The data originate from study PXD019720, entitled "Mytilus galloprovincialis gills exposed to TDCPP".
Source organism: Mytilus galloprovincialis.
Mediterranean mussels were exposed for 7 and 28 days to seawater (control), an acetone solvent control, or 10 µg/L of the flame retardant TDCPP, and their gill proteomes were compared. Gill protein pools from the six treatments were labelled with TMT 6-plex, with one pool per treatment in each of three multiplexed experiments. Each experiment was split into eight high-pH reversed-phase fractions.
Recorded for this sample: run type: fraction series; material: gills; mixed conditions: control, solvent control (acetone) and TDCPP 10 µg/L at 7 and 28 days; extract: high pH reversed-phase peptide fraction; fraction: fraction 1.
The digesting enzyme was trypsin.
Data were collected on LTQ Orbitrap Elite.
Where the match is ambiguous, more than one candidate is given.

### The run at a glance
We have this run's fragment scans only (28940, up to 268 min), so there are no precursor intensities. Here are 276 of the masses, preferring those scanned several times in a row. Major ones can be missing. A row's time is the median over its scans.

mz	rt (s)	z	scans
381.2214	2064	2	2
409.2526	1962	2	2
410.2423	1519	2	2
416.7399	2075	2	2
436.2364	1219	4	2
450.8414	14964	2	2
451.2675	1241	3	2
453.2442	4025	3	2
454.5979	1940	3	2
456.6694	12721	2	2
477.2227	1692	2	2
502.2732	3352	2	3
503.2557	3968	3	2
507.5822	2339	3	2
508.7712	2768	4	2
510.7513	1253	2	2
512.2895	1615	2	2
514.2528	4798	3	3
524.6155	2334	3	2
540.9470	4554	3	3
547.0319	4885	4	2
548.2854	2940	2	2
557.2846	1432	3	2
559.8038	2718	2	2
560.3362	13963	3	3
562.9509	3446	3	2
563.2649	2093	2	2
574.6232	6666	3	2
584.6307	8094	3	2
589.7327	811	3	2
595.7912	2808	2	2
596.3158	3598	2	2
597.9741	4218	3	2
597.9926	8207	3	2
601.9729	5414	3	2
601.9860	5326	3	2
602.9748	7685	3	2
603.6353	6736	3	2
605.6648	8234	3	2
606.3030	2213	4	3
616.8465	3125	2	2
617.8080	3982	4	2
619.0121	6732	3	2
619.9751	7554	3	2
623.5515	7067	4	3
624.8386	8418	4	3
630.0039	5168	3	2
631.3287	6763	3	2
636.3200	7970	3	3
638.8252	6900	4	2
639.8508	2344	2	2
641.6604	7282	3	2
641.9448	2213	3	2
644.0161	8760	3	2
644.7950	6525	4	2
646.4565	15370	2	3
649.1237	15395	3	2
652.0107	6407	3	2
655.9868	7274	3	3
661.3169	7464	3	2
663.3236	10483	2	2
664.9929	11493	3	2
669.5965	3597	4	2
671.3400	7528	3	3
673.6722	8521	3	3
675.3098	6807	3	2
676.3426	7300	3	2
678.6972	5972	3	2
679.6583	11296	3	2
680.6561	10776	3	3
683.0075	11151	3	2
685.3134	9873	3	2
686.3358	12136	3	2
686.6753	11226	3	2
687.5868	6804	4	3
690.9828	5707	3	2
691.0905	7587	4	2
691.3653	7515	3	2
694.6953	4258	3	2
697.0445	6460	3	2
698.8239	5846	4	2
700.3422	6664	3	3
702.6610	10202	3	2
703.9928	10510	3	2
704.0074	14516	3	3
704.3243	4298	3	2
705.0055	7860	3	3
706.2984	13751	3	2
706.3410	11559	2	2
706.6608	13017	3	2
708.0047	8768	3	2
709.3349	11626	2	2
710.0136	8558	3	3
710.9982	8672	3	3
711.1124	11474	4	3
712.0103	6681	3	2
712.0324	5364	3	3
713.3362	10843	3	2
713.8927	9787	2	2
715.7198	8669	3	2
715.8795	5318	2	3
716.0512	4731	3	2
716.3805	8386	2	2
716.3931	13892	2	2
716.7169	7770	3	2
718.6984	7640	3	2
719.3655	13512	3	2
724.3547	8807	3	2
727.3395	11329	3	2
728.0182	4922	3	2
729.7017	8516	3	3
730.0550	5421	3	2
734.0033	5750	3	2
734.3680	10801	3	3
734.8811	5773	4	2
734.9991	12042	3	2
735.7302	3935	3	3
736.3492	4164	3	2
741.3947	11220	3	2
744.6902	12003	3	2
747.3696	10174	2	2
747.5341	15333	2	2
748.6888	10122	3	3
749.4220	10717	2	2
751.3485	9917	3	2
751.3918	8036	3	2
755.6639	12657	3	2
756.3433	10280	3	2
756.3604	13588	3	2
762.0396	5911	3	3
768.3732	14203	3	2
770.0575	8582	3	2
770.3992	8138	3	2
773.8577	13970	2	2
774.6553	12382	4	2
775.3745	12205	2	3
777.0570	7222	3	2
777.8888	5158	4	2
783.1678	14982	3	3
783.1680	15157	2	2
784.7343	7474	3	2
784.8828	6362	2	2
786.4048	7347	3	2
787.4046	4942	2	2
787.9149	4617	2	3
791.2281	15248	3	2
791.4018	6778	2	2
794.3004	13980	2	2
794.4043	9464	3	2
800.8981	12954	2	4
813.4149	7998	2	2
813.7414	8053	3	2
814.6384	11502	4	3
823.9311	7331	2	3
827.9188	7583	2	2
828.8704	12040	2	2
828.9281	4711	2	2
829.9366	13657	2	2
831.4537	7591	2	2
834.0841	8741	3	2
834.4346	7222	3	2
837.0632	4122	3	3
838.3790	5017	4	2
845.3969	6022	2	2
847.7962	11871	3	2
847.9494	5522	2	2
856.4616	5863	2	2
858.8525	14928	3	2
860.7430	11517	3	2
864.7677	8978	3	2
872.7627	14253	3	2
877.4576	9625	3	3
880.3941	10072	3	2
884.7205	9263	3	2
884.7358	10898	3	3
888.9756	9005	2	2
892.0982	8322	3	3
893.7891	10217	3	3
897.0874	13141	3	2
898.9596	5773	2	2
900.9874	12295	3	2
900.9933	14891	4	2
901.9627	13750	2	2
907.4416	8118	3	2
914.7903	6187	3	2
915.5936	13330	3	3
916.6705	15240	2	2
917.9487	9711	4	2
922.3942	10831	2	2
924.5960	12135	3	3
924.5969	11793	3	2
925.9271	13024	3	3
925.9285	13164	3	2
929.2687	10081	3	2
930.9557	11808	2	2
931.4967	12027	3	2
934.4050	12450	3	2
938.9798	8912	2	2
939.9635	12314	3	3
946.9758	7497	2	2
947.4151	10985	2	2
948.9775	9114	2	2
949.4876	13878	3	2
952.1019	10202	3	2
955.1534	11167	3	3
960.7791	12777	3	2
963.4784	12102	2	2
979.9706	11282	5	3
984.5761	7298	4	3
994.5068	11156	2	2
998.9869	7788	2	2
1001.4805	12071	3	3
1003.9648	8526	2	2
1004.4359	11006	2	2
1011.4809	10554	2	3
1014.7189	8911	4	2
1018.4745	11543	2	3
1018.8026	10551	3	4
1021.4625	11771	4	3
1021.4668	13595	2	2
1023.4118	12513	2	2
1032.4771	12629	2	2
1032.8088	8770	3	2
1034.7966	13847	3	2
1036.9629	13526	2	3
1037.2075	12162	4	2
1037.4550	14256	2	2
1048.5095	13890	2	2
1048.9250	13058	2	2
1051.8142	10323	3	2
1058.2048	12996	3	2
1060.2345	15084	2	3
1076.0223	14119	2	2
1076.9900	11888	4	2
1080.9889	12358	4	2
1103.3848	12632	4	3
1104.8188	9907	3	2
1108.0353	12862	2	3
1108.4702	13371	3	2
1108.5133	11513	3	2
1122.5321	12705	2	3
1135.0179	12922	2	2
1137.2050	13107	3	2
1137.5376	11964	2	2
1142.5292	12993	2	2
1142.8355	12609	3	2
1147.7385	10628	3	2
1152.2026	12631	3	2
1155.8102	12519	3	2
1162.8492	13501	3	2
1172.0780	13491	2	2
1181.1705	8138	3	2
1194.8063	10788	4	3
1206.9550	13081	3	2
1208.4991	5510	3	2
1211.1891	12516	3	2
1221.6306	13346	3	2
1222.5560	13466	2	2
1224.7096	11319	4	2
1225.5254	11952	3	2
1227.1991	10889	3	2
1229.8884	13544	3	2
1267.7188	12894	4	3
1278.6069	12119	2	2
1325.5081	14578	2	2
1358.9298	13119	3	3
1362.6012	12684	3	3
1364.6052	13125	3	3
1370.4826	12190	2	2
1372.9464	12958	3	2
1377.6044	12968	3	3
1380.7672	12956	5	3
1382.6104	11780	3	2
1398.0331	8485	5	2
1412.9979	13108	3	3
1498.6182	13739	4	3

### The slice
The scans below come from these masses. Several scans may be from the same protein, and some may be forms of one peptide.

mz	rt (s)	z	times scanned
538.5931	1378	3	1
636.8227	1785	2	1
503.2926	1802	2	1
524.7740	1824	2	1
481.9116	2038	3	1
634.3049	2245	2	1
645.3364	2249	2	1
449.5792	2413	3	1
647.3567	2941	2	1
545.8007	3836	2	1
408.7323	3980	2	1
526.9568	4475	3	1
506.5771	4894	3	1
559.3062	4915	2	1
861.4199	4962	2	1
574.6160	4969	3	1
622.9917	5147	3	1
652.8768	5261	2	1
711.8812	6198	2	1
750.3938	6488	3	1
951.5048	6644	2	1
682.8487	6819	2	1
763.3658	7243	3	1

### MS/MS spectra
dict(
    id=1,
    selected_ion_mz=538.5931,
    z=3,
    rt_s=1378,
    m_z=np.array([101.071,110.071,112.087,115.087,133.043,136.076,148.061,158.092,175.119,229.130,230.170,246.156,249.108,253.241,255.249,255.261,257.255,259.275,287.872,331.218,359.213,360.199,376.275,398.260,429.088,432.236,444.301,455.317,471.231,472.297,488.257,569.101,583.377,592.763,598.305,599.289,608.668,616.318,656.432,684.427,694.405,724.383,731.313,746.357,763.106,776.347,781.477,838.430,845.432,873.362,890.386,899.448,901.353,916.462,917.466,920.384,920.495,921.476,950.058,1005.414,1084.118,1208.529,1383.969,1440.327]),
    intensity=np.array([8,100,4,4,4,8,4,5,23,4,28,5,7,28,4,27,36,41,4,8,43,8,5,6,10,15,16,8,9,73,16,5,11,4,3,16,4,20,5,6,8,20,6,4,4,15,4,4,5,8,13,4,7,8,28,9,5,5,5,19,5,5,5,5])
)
Likeliest peptide: (tmt)-ELHDNC(cam)QQNAR, probability 0.99
Protein: Dysbindin (MGAL_10B017913, A0A8B6DKF9)
Peak labels:
- y1, 175.119
- y2, 246.156
- y3, 360.199
- y4, 488.257
- y5, 616.318
- y6, 776.347
- y7, 890.386
- y8, 1005.414
- b1, 359.213
- b2, 472.297
- b4, 724.383
- b5, 838.430
- y1-NH3, 158.092
- y2-NH3, 229.130
- y4-NH3, 471.231
- y5-NH3, 599.289
- y7-NH3, 873.362
- a1, 331.218
- a2, 444.301
- imm. Q, 101.071
- imm. H, 110.071
- imm. R-NH3, 112.087
- imm. C(cam), 133.043
- intact tag, 230.170

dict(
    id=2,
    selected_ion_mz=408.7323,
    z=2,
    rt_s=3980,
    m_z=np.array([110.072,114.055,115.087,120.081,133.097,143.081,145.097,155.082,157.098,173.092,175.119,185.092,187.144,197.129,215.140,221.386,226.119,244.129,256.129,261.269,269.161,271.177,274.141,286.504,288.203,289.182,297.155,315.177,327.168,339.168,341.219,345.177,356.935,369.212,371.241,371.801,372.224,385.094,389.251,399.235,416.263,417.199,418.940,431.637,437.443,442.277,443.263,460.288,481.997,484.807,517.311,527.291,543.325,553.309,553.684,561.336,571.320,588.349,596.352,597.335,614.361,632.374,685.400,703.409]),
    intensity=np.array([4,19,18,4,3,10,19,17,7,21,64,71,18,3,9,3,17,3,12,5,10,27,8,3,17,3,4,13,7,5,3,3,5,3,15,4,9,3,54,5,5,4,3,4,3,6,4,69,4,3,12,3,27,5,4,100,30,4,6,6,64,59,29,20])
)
Likeliest peptide: (ac)-AAATATLR, probability 0.99
Protein: Tektin (MGAL_10B089700, A0A8B6FPY5)
Peak labels:
- y1, 175.119
- y2, 288.203
- y3, 389.251
- y4, 460.288
- y5, 561.336
- y6, 632.374
- y7, 703.409
- b1, 114.055
- b2, 185.092
- b3, 256.129
- y2-NH3, 271.177
- y3-H2O, 371.241
- y3-NH3, 372.224
- y4-H2O, 442.277
- y4-NH3, 443.263
- y5-H2O, 543.325
- y6-H2O, 614.361
- y7-H2O, 685.400
- b4-H2O, 339.168
- a2, 157.098
- internal AA-CO, 115.087
- internal AA, 143.081
- internal AT-CO, 145.097
- internal AT-H2O, 155.082
- internal AT, 173.092
- internal TL-CO, 187.144
- internal TL-H2O, 197.129
- internal TL, 215.140
- internal AAT-H2O, 226.119
- internal AAT, 244.129
- internal TAT, 274.141
- internal ATAT, 345.177

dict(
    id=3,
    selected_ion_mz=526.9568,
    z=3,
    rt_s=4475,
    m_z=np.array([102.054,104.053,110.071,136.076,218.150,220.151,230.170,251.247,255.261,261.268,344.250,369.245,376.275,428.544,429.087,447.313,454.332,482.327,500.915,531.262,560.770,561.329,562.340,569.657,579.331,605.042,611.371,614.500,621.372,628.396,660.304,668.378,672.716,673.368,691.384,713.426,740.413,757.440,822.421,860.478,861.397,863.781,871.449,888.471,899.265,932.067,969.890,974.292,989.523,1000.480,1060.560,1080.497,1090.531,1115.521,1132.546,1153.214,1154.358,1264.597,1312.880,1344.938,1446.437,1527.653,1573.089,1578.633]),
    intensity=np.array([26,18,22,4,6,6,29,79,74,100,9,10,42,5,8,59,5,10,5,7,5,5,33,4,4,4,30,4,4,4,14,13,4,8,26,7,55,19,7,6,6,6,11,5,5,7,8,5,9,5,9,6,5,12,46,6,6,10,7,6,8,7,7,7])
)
Likeliest peptide: (tmt)-RIEEMEDAK(tmt), probability 0.99
Protein: Tektin (MGAL_10B089700, A0A8B6FPY5)
Peak labels:
- y1, 376.275
- y2, 447.313
- y3, 562.340
- y4, 691.384
- y5, 822.421
- y7, 1080.497
- b3, 628.396
- b4, 757.440
- b7, 1132.546
- y4-H2O, 673.368
- b2-NH3, 482.327
- b3-NH3, 611.371
- b4-NH3, 740.413
- b5-NH3, 871.449
- b7-NH3, 1115.521
- imm. E, 102.054
- imm. M, 104.053
- intact tag, 230.170

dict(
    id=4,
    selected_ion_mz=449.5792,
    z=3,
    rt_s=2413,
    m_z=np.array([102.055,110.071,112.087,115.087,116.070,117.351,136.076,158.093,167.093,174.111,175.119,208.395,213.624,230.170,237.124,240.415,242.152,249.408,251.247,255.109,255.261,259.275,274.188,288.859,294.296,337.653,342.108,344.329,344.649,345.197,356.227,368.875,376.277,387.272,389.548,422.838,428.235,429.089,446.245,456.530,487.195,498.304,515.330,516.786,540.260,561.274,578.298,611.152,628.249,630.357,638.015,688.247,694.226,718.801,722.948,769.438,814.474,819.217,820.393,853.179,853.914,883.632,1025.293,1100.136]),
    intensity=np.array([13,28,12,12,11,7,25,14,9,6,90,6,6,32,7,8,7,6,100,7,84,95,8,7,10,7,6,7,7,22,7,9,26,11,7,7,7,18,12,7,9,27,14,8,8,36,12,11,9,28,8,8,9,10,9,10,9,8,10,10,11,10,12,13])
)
Likeliest peptide: (tmt)-ESDRDQLVR, probability 0.99
Protein: 45 kDa calcium-binding protein (MGAL_10B057491, A0A8B6DSQ5)
Peak labels:
- y1, 175.119
- y2, 274.188
- y3, 387.272
- y4, 515.330
- y5, 630.357
- b2, 446.245
- b3, 561.274
- y1-NH3, 158.093
- y4-NH3, 498.304
- y6-NH3, 769.438
- b2-H2O, 428.235
- b8-NH3 2+, 578.298
- imm. E, 102.055
- imm. R-NH3, 112.087
- intact tag, 230.170

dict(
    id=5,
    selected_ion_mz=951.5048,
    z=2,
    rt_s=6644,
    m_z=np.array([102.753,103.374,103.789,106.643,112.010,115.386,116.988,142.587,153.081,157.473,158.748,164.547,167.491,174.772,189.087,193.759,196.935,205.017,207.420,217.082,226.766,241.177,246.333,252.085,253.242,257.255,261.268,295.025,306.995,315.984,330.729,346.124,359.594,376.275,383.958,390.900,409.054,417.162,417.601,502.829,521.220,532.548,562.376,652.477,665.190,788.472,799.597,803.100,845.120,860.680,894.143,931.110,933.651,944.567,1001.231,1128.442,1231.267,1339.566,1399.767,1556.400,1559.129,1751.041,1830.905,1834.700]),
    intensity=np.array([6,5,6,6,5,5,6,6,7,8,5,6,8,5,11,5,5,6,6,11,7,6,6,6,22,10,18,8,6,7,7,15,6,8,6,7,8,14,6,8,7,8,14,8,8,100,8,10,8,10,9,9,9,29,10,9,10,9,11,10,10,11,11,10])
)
Likeliest peptide: SEEAINNSIGVPESVK(tmt), probability 0.90
Protein: Outer dynein arm-docking complex subunit 4 (MGAL_10B020476, A0A8B6DRX3)
Peak labels:
- y1, 376.275
- y3, 562.376
- y5, 788.472
- y7, 944.567
- b2, 217.082
- b3, 346.124
- b4, 417.162
- a2, 189.087

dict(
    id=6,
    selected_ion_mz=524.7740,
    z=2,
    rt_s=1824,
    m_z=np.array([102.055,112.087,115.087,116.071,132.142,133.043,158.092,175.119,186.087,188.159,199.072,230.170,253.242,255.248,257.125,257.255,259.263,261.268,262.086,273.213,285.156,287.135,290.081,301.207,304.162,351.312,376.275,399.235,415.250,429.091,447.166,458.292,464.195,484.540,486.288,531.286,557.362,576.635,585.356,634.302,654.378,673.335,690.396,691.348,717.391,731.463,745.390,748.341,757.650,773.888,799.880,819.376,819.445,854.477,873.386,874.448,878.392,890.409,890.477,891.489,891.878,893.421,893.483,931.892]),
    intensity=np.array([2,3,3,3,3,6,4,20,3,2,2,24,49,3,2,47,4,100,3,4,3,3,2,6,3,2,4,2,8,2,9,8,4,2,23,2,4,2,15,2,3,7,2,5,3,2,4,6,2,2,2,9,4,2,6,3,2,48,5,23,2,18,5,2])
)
Likeliest peptide: (tmt)-ANAVC(cam)ER, probability 0.99
Protein: Phospholipase A2 (MGAL_10B092306A, A0A8B6BLZ3)
Peak labels:
- y1, 175.119
- y2, 304.162
- y3, 464.195
- y5, 634.302
- y6, 748.341
- b1, 301.207
- b2, 415.250
- b3, 486.288
- b4, 585.356
- b5, 745.390
- y1-NH3, 158.092
- y2-NH3, 287.135
- y3-NH3, 447.166
- a1, 273.213
- a3, 458.292
- a4, 557.362
- a5, 717.391
- internal NAV, 285.156
- imm. E, 102.055
- imm. R-NH3, 112.087
- imm. C(cam), 133.043
- intact tag, 230.170

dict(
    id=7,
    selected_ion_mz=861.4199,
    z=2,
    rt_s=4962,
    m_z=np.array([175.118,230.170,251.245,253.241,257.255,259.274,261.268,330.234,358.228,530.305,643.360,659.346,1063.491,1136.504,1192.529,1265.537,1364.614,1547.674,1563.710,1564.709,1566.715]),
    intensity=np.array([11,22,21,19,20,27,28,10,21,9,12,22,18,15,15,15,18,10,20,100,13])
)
Likeliest peptide: (tmt)-QVEGMSSDELQNR, probability 0.99
Protein: Outer dynein arm-docking complex subunit 4 (MGAL_10B020476, A0A8B6DRX3)
Peak labels:
- y1, 175.118
- y4, 530.305
- y5, 659.346
- y10, 1136.504
- y11, 1265.537
- y12, 1364.614
- b1, 358.228
- b4, 643.360
- b8, 1063.491
- b9, 1192.529
- a1, 330.234
- intact tag, 230.170

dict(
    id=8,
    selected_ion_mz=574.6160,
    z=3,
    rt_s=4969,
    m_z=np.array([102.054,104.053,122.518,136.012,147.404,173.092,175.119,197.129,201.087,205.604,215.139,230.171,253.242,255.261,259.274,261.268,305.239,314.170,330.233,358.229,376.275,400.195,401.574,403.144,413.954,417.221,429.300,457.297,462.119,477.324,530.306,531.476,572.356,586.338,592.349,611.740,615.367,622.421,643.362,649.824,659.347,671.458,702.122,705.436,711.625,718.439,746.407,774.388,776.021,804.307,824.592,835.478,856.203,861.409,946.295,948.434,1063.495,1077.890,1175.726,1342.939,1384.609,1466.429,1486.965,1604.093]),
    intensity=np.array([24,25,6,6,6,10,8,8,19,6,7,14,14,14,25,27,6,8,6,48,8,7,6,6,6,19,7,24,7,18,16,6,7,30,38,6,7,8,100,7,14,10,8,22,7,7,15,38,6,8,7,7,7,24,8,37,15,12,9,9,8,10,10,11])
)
Same neutral mass as scan 7, in a different charge state and at about the same time. Recurring here: that scan's b1, b4, b8, y1, y4 and y5.
Likeliest peptide: (tmt)-QVEGMSSDELQNR, probability 0.99
Protein: Outer dynein arm-docking complex subunit 4 (MGAL_10B020476, A0A8B6DRX3)
Peak labels:
- y1, 175.119
- y3, 417.221
- y4, 530.306
- y5, 659.347
- y7, 861.409
- y8, 948.434
- b1, 358.229
- b2, 457.297
- b3, 586.338
- b4, 643.362
- b8, 1063.495
- y3-NH3, 400.195
- a1, 330.233
- a2, 429.300
- a4, 615.367
- imm. E, 102.054
- imm. M, 104.053
- intact tag, 230.171

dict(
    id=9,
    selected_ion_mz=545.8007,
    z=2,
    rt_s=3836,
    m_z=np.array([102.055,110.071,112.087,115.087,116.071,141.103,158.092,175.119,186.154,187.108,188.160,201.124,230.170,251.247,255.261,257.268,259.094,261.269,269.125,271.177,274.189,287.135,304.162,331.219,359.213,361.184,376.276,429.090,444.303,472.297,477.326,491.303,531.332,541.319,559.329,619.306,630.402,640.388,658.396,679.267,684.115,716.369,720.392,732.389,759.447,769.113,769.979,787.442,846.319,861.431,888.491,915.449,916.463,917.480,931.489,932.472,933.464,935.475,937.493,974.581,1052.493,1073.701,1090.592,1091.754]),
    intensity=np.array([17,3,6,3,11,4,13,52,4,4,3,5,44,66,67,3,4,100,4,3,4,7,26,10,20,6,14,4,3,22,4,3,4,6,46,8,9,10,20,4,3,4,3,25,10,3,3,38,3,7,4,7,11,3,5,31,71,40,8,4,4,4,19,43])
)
Likeliest peptide: (tmt)-ELSVEER, probability 0.95
Protein: 14-3-3 protein epsilon (MGAL_10B073787, A0A8B6CCD5)
Peak labels:
- y1, 175.119
- y2, 304.162
- y5, 619.306
- y6, 732.389
- b1, 359.213
- b2, 472.297
- b3, 559.329
- b4, 658.396
- b5, 787.442
- y1-NH3, 158.092
- y2-NH3, 287.135
- b3-H2O, 541.319
- b4-H2O, 640.388
- a1, 331.219
- a2, 444.303
- a3, 531.332
- a4, 630.402
- a5, 759.447
- prec, 1090.592
- imm. E, 102.055
- imm. R-NH3, 112.087
- intact tag, 230.170

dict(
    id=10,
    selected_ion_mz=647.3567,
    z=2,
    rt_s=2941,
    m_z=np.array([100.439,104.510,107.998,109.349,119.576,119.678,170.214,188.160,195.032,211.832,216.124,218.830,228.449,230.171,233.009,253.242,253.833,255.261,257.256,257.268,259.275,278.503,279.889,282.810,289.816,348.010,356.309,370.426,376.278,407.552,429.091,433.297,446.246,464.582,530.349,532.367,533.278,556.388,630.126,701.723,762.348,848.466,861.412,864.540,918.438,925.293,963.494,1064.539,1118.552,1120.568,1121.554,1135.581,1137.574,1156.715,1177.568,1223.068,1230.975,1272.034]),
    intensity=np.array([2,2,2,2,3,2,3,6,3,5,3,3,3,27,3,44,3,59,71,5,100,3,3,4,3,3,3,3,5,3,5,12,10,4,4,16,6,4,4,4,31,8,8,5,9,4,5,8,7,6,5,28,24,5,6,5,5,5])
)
Likeliest peptide: (tmt)-TDSNDVGK(tmt), probability 0.99
Protein: protein-glutamine gamma-glutamyltransferase (MGAL_10B067886, A0A8B6FD26)
Peak labels:
- y1, 376.278
- y2, 433.297
- y3, 532.367
- y6, 848.466
- y7, 963.494
- b2, 446.246
- b3, 533.278
- b5, 762.348
- b6, 861.412
- b7, 918.438
- intact tag, 230.171

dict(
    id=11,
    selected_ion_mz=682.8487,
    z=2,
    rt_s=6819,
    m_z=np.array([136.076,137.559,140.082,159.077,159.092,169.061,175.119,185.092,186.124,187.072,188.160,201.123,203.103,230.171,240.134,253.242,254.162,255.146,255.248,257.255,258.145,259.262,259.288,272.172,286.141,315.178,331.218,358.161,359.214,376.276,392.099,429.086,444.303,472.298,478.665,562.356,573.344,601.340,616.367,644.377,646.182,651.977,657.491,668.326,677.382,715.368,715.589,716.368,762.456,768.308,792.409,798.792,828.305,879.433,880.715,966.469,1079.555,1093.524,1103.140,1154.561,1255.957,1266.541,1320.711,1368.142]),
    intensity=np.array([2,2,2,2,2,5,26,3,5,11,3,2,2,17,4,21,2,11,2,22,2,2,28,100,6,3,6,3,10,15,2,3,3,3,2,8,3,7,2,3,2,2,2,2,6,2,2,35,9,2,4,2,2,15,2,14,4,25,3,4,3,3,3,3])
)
Likeliest peptide: (tmt)-ELEDYVDPR, probability 0.99
Protein: 45 kDa calcium-binding protein (MGAL_10B057491, A0A8B6DSQ5)
Peak labels:
- y1, 175.119
- y2, 272.172
- b1, 359.214
- b2, 472.298
- b3, 601.340
- b4, 716.368
- b5, 879.433
- b7, 1093.524
- y2-H2O, 254.162
- y2-NH3, 255.146
- a1, 331.218
- a2, 444.303
- a3, 573.344
- internal LED, 358.161
- imm. Y, 136.076
- intact tag, 230.171

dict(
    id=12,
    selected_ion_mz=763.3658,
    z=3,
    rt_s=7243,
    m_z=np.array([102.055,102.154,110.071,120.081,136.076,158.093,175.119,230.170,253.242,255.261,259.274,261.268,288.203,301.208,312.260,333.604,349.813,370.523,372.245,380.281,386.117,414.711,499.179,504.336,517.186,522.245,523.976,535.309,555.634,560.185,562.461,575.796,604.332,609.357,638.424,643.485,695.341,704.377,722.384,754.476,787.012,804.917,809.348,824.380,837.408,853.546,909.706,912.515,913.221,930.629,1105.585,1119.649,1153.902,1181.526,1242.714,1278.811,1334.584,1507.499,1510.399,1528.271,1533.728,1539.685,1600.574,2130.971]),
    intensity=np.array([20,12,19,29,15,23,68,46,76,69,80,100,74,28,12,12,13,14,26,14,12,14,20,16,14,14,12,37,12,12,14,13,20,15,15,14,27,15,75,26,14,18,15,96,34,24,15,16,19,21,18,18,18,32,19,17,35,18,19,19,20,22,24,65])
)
Likeliest peptide: (tmt)-AAYC(cam)ELEDNRDGTFELR, probability 0.99
Protein: Filamin (MGAL_10B000650, A0A8B6DL76)
Peak labels:
- y1, 175.119
- y2, 288.203
- y6, 722.384
- y7, 837.408
- b1, 301.208
- b2, 372.245
- b3, 535.309
- b4, 695.341
- b5, 824.380
- b8, 1181.526
- y1-NH3, 158.093
- y6-H2O, 704.377
- y11-NH3, 1334.584
- imm. E, 102.055
- imm. F, 120.081
- imm. Y, 136.076
- intact tag, 230.170

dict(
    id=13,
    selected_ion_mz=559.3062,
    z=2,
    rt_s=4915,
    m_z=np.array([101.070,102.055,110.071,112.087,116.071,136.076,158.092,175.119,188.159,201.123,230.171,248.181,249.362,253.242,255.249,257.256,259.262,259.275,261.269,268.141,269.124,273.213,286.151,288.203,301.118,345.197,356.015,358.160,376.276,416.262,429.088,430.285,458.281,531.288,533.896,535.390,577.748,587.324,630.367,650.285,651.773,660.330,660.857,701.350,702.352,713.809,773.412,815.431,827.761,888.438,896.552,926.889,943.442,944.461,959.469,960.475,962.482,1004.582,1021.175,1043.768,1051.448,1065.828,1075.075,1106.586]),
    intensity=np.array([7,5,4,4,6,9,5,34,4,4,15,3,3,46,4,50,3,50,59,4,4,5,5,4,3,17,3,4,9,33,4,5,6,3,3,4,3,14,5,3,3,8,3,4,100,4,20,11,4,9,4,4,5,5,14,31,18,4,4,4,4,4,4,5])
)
Likeliest peptide: (tmt)-DIEDLQR, probability 0.99
Protein: Nucleoprotein TPR (MGAL_10B042944, A0A8B6CXG1)
Peak labels:
- y1, 175.119
- y3, 416.262
- y4, 531.288
- y5, 660.330
- y6, 773.412
- b1, 345.197
- b2, 458.281
- b3, 587.324
- b4, 702.352
- b5, 815.431
- y1-NH3, 158.092
- y2-NH3, 286.151
- a2, 430.285
- internal IED, 358.160
- imm. Q, 101.070
- imm. E, 102.055
- imm. R-NH3, 112.087
- intact tag, 230.171

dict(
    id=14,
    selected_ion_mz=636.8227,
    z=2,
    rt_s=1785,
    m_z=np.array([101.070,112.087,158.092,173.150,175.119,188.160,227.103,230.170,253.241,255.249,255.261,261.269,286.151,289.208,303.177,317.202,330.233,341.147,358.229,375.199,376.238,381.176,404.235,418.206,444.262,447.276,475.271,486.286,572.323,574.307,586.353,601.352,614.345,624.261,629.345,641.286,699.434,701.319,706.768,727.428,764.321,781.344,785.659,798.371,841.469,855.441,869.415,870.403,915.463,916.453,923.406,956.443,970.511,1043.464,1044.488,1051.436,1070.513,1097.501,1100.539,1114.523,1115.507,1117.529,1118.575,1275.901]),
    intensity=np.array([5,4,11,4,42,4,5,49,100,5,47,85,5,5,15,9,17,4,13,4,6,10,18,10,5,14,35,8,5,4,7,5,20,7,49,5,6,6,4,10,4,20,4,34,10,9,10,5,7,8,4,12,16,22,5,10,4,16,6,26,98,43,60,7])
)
Likeliest peptide: (tmt)-SSAPGPENER, probability 0.99
Protein: Uncharacterized protein (MGAL_10B005756, A0A8B6H8R6)
Peak labels:
- y1, 175.119
- y3, 418.206
- y6, 701.319
- y7, 798.371
- y8, 869.415
- y9, 956.443
- b1, 317.202
- b2, 404.235
- b3, 475.271
- b4, 572.323
- b5, 629.345
- b7, 855.441
- y1-NH3, 158.092
- y2-H2O, 286.151
- y7-NH3, 781.344
- a1, 289.208
- a2, 376.238
- a3, 447.276
- a5, 601.352
- internal PEN, 341.147
- internal PGPE, 381.176
- internal PGPENE, 624.261
- imm. R-NH3, 112.087
- intact tag, 230.170

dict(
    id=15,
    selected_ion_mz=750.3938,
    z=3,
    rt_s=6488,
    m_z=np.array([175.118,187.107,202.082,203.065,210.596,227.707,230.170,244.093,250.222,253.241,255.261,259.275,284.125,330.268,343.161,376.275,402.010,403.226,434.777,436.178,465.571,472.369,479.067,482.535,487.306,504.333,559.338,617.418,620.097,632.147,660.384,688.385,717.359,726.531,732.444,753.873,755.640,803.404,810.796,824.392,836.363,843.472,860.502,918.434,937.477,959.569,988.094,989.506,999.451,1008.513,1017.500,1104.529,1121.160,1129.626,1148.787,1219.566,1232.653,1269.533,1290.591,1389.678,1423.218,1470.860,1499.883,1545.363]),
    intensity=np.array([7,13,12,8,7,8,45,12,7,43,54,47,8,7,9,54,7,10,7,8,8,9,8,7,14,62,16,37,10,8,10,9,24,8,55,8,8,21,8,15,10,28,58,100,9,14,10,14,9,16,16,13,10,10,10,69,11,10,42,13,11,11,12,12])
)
Likeliest peptide: SNK(tmt)EDDVSDAVQDIQK(tmt), probability 0.99
Protein: Uncharacterized protein (MGAL_10B004155, A0A8B6H9Y8)
Peak labels:
- y1, 376.275
- y2, 504.333
- y3, 617.418
- y4, 732.444
- y5, 860.502
- y6, 959.569
- y9, 1232.653
- b2, 202.082
- b3, 559.338
- b4, 688.385
- b5, 803.404
- b6, 918.434
- b7, 1017.500
- b8, 1104.529
- b9, 1219.566
- b10, 1290.591
- b11, 1389.678
- y2-NH3, 487.306
- y5-NH3, 843.472
- a4, 660.384
- a7, 989.506
- internal VS, 187.107
- internal SD, 203.065
- internal QD, 244.093
- internal VQD, 343.161
- internal K(tmt)EDD, 717.359
- intact tag, 230.170

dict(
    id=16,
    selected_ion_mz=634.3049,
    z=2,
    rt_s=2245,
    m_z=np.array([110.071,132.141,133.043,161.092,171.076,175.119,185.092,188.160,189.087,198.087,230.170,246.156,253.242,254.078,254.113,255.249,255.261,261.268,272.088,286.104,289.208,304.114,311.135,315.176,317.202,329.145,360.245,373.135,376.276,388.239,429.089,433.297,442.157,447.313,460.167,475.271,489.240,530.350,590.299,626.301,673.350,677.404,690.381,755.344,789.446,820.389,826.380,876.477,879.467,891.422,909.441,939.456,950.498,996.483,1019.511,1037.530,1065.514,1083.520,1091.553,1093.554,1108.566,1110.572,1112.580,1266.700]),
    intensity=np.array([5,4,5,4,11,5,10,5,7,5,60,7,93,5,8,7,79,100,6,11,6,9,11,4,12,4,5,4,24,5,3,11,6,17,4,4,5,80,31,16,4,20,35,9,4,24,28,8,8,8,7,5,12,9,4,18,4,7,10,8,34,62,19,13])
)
Likeliest peptide: (ac)-AASGIAEHNEAR, probability 0.90
Protein: Uncharacterized protein (MGAL_10B091382, A0A8B6CJU8)
Peak labels:
- y1, 175.119
- y2, 246.156
- y4, 489.240
- y5, 626.301
- y6, 755.344
- y7, 826.380
- y8, 939.456
- y9, 996.483
- y10, 1083.520
- b2, 185.092
- b4, 329.145
- y10-H2O, 1065.514
- b3-H2O, 254.113
- b4-H2O, 311.135
- imm. H, 110.071

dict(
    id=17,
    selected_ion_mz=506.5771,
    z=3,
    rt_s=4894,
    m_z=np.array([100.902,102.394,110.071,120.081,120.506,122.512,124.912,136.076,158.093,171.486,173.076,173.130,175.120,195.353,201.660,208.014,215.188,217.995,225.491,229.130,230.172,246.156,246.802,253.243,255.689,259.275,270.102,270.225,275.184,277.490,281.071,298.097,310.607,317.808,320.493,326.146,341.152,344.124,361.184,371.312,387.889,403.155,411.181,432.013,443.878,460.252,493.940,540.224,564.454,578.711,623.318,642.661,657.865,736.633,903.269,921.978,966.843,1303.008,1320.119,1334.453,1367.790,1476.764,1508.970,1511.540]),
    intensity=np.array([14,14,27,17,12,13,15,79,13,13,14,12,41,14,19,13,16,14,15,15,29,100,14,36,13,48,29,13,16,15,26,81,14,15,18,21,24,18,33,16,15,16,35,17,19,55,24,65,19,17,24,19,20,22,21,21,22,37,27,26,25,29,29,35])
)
Likeliest peptide: C(cam)HLELNQYVDAR, probability 0.99
Protein: Outer dynein arm-docking complex subunit 4 (MGAL_10B020476, A0A8B6DRX3)
Peak labels:
- y1, 175.120
- y2, 246.156
- y3, 361.184
- y4, 460.252
- y5, 623.318
- b2, 298.097
- b3, 411.181
- b4, 540.224
- y1-NH3, 158.093
- y2-NH3, 229.130
- a2, 270.102
- imm. H, 110.071
- imm. Y, 136.076

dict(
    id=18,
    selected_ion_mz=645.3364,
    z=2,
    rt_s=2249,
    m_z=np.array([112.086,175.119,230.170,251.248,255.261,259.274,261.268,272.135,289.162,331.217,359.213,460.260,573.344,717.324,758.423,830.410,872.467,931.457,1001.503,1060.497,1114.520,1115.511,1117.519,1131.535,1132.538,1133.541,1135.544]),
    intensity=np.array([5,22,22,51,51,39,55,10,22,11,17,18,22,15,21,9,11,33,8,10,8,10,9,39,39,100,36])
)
Likeliest peptide: (tmt)-ETLANNENR, probability 0.99
Protein: Uncharacterized protein (MGAL_10B091382, A0A8B6CJU8)
Peak labels:
- y1, 175.119
- y2, 289.162
- y6, 717.324
- y7, 830.410
- y8, 931.457
- b1, 359.213
- b2, 460.260
- b3, 573.344
- b5, 758.423
- b6, 872.467
- b7, 1001.503
- y2-NH3, 272.135
- a1, 331.217
- imm. R-NH3, 112.086
- intact tag, 230.170

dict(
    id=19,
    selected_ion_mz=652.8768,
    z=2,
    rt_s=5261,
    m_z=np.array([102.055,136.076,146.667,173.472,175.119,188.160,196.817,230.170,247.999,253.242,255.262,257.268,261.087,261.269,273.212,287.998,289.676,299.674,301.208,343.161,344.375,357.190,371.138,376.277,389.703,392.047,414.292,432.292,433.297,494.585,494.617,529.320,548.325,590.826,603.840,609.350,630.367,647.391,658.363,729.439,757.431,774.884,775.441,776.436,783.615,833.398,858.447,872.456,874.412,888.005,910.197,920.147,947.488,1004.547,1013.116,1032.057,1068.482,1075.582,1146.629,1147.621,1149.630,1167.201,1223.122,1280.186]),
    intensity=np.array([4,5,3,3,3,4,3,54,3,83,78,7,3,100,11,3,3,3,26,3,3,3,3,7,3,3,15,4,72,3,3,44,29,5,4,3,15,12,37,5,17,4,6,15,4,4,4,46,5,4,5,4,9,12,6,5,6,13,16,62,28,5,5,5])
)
Likeliest peptide: (tmt)-ALDEVN(deam)GK(tmt), probability 0.99
Protein: Outer dynein arm-docking complex subunit 4 (MGAL_10B020476, A0A8B6DRX3)
Peak labels:
- y1, 376.277
- y2, 433.297
- y3, 548.325
- y4, 647.391
- y5, 776.436
- y7, 1004.547
- b1, 301.208
- b2, 414.292
- b3, 529.320
- b4, 658.363
- b5, 757.431
- b6, 872.456
- y4-NH3, 630.367
- a1, 273.212
- a5, 729.439
- imm. E, 102.055
- intact tag, 230.170

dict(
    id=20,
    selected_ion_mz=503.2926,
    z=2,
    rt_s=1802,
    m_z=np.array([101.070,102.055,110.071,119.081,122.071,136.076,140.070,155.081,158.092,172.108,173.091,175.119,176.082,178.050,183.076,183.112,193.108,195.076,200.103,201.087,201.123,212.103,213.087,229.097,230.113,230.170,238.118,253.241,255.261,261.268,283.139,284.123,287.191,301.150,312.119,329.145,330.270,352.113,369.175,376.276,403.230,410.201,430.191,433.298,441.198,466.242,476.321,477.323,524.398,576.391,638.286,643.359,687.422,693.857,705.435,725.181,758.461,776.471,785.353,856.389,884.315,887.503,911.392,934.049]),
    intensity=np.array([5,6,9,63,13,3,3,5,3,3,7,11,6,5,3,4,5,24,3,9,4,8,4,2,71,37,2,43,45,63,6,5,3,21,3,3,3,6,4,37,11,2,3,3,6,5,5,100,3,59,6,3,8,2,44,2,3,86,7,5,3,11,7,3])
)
Likeliest peptide: TQAEVTK(tmt), probability 0.99
Protein: Tektin (MGAL_10B089700, A0A8B6FPY5)
Peak labels:
- y1, 376.276
- y2, 477.323
- y3, 576.391
- y4, 705.435
- y5, 776.471
- b2, 230.113
- b3, 301.150
- b4, 430.191
- y4-H2O, 687.422
- y5-H2O, 758.461
- y6-NH3, 887.503
- b2-H2O, 212.103
- b2-NH3, 213.087
- b3-H2O, 283.139
- b3-NH3, 284.123
- internal QA-CO, 172.108
- internal AE-CO, 173.091
- internal AE-H2O, 183.076
- internal VT-H2O, 183.112
- internal QA, 200.103
- internal AE, 201.087
- internal VT, 201.123
- internal QAE, 329.145
- imm. Q, 101.070
- imm. E, 102.055
- intact tag, 230.170

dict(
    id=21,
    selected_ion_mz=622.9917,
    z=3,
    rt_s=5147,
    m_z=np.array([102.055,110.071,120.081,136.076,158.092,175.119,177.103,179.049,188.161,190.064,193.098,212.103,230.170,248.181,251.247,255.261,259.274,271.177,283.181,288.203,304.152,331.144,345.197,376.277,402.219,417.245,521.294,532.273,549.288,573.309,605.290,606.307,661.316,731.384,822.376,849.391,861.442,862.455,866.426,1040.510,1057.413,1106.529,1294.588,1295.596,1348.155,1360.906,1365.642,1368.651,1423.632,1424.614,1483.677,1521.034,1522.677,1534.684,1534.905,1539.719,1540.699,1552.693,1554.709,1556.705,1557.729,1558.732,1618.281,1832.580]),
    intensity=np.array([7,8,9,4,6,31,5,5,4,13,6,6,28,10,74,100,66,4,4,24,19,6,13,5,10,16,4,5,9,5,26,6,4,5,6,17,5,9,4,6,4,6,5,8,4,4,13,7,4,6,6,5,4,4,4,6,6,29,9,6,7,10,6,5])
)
Likeliest peptide: (tmt)-DGFGQDK(tmt)EDEIR, probability 0.99
Protein: Uncharacterized protein (MGAL_10B004155, A0A8B6H9Y8)
Peak labels:
- y1, 175.119
- y2, 288.203
- y3, 417.245
- y4, 532.273
- y5, 661.316
- b1, 345.197
- b2, 402.219
- b3, 549.288
- b4, 606.307
- b6, 849.391
- y1-NH3, 158.092
- y2-NH3, 271.177
- a3, 521.294
- imm. E, 102.055
- imm. F, 120.081
- intact tag, 230.170

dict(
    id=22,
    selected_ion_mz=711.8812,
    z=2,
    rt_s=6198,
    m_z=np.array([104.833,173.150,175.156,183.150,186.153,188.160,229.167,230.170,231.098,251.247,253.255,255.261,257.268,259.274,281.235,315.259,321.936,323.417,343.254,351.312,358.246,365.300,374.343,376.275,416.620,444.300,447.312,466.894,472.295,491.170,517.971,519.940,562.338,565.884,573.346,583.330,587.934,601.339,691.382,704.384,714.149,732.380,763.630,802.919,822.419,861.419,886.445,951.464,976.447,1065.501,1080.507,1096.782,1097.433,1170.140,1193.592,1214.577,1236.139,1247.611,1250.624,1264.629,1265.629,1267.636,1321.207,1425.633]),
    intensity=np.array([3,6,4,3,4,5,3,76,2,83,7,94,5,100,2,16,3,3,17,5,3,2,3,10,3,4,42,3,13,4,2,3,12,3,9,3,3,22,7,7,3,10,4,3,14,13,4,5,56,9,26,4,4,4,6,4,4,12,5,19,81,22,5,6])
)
Compared with scan 3, the neutral mass is about 156.10 Da lighter. Recurring here: that scan's y1, y2, y3, y4, y5 and y7. Moved by the same mass: scan 3's b3 to 472.295 (b2 here), b4 to 601.339 (b3 here), b7 to 976.447 (b6 here).
Likeliest peptide: (tmt)-IEEMEDAK(tmt), probability 0.99
Protein: Tektin (MGAL_10B089700, A0A8B6FPY5)
Peak labels:
- y1, 376.275
- y2, 447.312
- y3, 562.338
- y4, 691.382
- y5, 822.419
- y6, 951.464
- y7, 1080.507
- b1, 343.254
- b2, 472.295
- b3, 601.339
- b4, 732.380
- b5, 861.419
- b6, 976.447
- b3-H2O, 583.330
- a1, 315.259
- a2, 444.300
- a3, 573.346
- a4, 704.384
- intact tag, 230.170

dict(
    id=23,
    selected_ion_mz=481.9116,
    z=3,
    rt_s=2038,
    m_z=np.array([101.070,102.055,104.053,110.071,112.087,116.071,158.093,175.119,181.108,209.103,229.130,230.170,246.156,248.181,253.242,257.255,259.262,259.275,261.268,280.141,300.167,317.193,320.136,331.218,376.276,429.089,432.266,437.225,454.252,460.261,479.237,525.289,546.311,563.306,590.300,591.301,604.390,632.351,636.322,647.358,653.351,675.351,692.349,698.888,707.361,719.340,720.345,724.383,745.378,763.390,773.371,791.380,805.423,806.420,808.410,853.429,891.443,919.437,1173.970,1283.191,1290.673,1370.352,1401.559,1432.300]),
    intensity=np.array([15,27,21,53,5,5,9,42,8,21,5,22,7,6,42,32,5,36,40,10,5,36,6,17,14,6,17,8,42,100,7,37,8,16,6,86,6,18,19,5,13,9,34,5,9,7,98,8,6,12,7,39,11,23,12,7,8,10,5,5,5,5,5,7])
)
Likeliest peptide: (tmt)-TEMEAQAHAAR, probability 0.99
Protein: UBX domain-containing protein 1 (MGAL_10B079089, A0A8B6HQZ9)
Peak labels:
- y1, 175.119
- y2, 246.156
- y3, 317.193
- y4, 454.252
- y5, 525.289
- y6, 653.351
- y7, 724.383
- y8, 853.429
- b1, 331.218
- b2, 460.261
- b3, 591.301
- b4, 720.345
- b5, 791.380
- b6, 919.437
- y1-NH3, 158.093
- y2-NH3, 229.130
- y3-NH3, 300.167
- y4-NH3, 437.225
- y6-NH3, 636.322
- y7-NH3, 707.361
- b5-H2O, 773.371
- a2, 432.266
- a3, 563.306
- a4, 692.349
- a5, 763.390
- a6, 891.443
- internal AH-CO, 181.108
- internal AH, 209.103
- internal AHA, 280.141
- imm. Q, 101.070
- imm. E, 102.055
- imm. M, 104.053
- imm. H, 110.071
- imm. R-NH3, 112.087
- intact tag, 230.170

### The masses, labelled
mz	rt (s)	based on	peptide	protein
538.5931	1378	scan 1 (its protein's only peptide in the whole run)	(tmt)-ELHDNC(cam)QQNAR	Dysbindin (A0A8B6DKF9) (rests on one peptide)
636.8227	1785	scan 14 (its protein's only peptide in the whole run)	(tmt)-SSAPGPENER	Uncharacterized protein (A0A8B6H8R6) (rests on one peptide)
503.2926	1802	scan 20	TQAEVTK(tmt)	Tektin (A0A8B6FPY5)
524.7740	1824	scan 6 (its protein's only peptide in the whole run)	(tmt)-ANAVC(cam)ER	Phospholipase A2 (A0A8B6BLZ3) (rests on one peptide)
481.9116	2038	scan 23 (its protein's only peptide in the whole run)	(tmt)-TEMEAQAHAAR	UBX domain-containing protein 1 (A0A8B6HQZ9) (rests on one peptide)
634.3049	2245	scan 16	(ac)-AASGIAEHNEAR	Uncharacterized protein (A0A8B6CJU8)
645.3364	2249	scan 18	(tmt)-ETLANNENR	Uncharacterized protein (A0A8B6CJU8)
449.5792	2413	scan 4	(tmt)-ESDRDQLVR	45 kDa calcium-binding protein (A0A8B6DSQ5)
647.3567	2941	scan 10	(tmt)-TDSNDVGK(tmt)	protein-glutamine gamma-glutamyltransferase (A0A8B6FD26)
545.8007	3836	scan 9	(tmt)-ELSVEER	14-3-3 protein epsilon (A0A8B6CCD5)
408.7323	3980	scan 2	(ac)-AAATATLR	Tektin (A0A8B6FPY5)
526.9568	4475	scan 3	(tmt)-RIEEMEDAK(tmt)	Tektin (A0A8B6FPY5)
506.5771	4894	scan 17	C(cam)HLELNQYVDAR	Outer dynein arm-docking complex subunit 4 (A0A8B6DRX3)
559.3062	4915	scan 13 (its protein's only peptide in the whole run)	(tmt)-DIEDLQR	Nucleoprotein TPR (A0A8B6CXG1) (rests on one peptide)
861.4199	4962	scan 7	(tmt)-QVEGMSSDELQNR	Outer dynein arm-docking complex subunit 4 (A0A8B6DRX3)
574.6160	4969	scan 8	(tmt)-QVEGMSSDELQNR	Outer dynein arm-docking complex subunit 4 (A0A8B6DRX3)
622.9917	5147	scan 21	(tmt)-DGFGQDK(tmt)EDEIR	Uncharacterized protein (A0A8B6H9Y8)
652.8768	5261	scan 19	(tmt)-ALDEVN(deam)GK(tmt)	Outer dynein arm-docking complex subunit 4 (A0A8B6DRX3)
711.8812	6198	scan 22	(tmt)-IEEMEDAK(tmt)	Tektin (A0A8B6FPY5)
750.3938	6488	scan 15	SNK(tmt)EDDVSDAVQDIQK(tmt)	Uncharacterized protein (A0A8B6H9Y8)
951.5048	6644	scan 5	SEEAINNSIGVPESVK(tmt)	Outer dynein arm-docking complex subunit 4 (A0A8B6DRX3)
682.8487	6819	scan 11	(tmt)-ELEDYVDPR	45 kDa calcium-binding protein (A0A8B6DSQ5)
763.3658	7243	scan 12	(tmt)-AAYC(cam)ELEDNRDGTFELR	Filamin (A0A8B6DL76)

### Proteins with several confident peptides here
- Scans 2, 3, 20 and 22: 4 peptides of Tektin (MGAL_10B089700, A0A8B6FPY5). These scans cover residues 2-9, 97-103 and 309-317 of its 449 residues.
- Scans 4 and 11: 2 peptides of 45 kDa calcium-binding protein (MGAL_10B057491, A0A8B6DSQ5). These scans cover residues 191-199 and 302-310 of its 362 residues.
- Scans 5, 7, 8, 17 and 19: 4 peptides of Outer dynein arm-docking complex subunit 4 (MGAL_10B020476, A0A8B6DRX3). These scans cover residues 130-145, 326-338, 429-440 and 505-512 of its 674 residues.
- Scans 15 and 21: 2 peptides of Uncharacterized protein (MGAL_10B004155, A0A8B6H9Y8). These scans cover residues 42-53 and 115-130 of its 230 residues.
- Scans 16 and 18: 2 peptides of Uncharacterized protein (MGAL_10B091382, A0A8B6CJU8). These scans cover residues 2-13 and 32-40 of its 106 residues.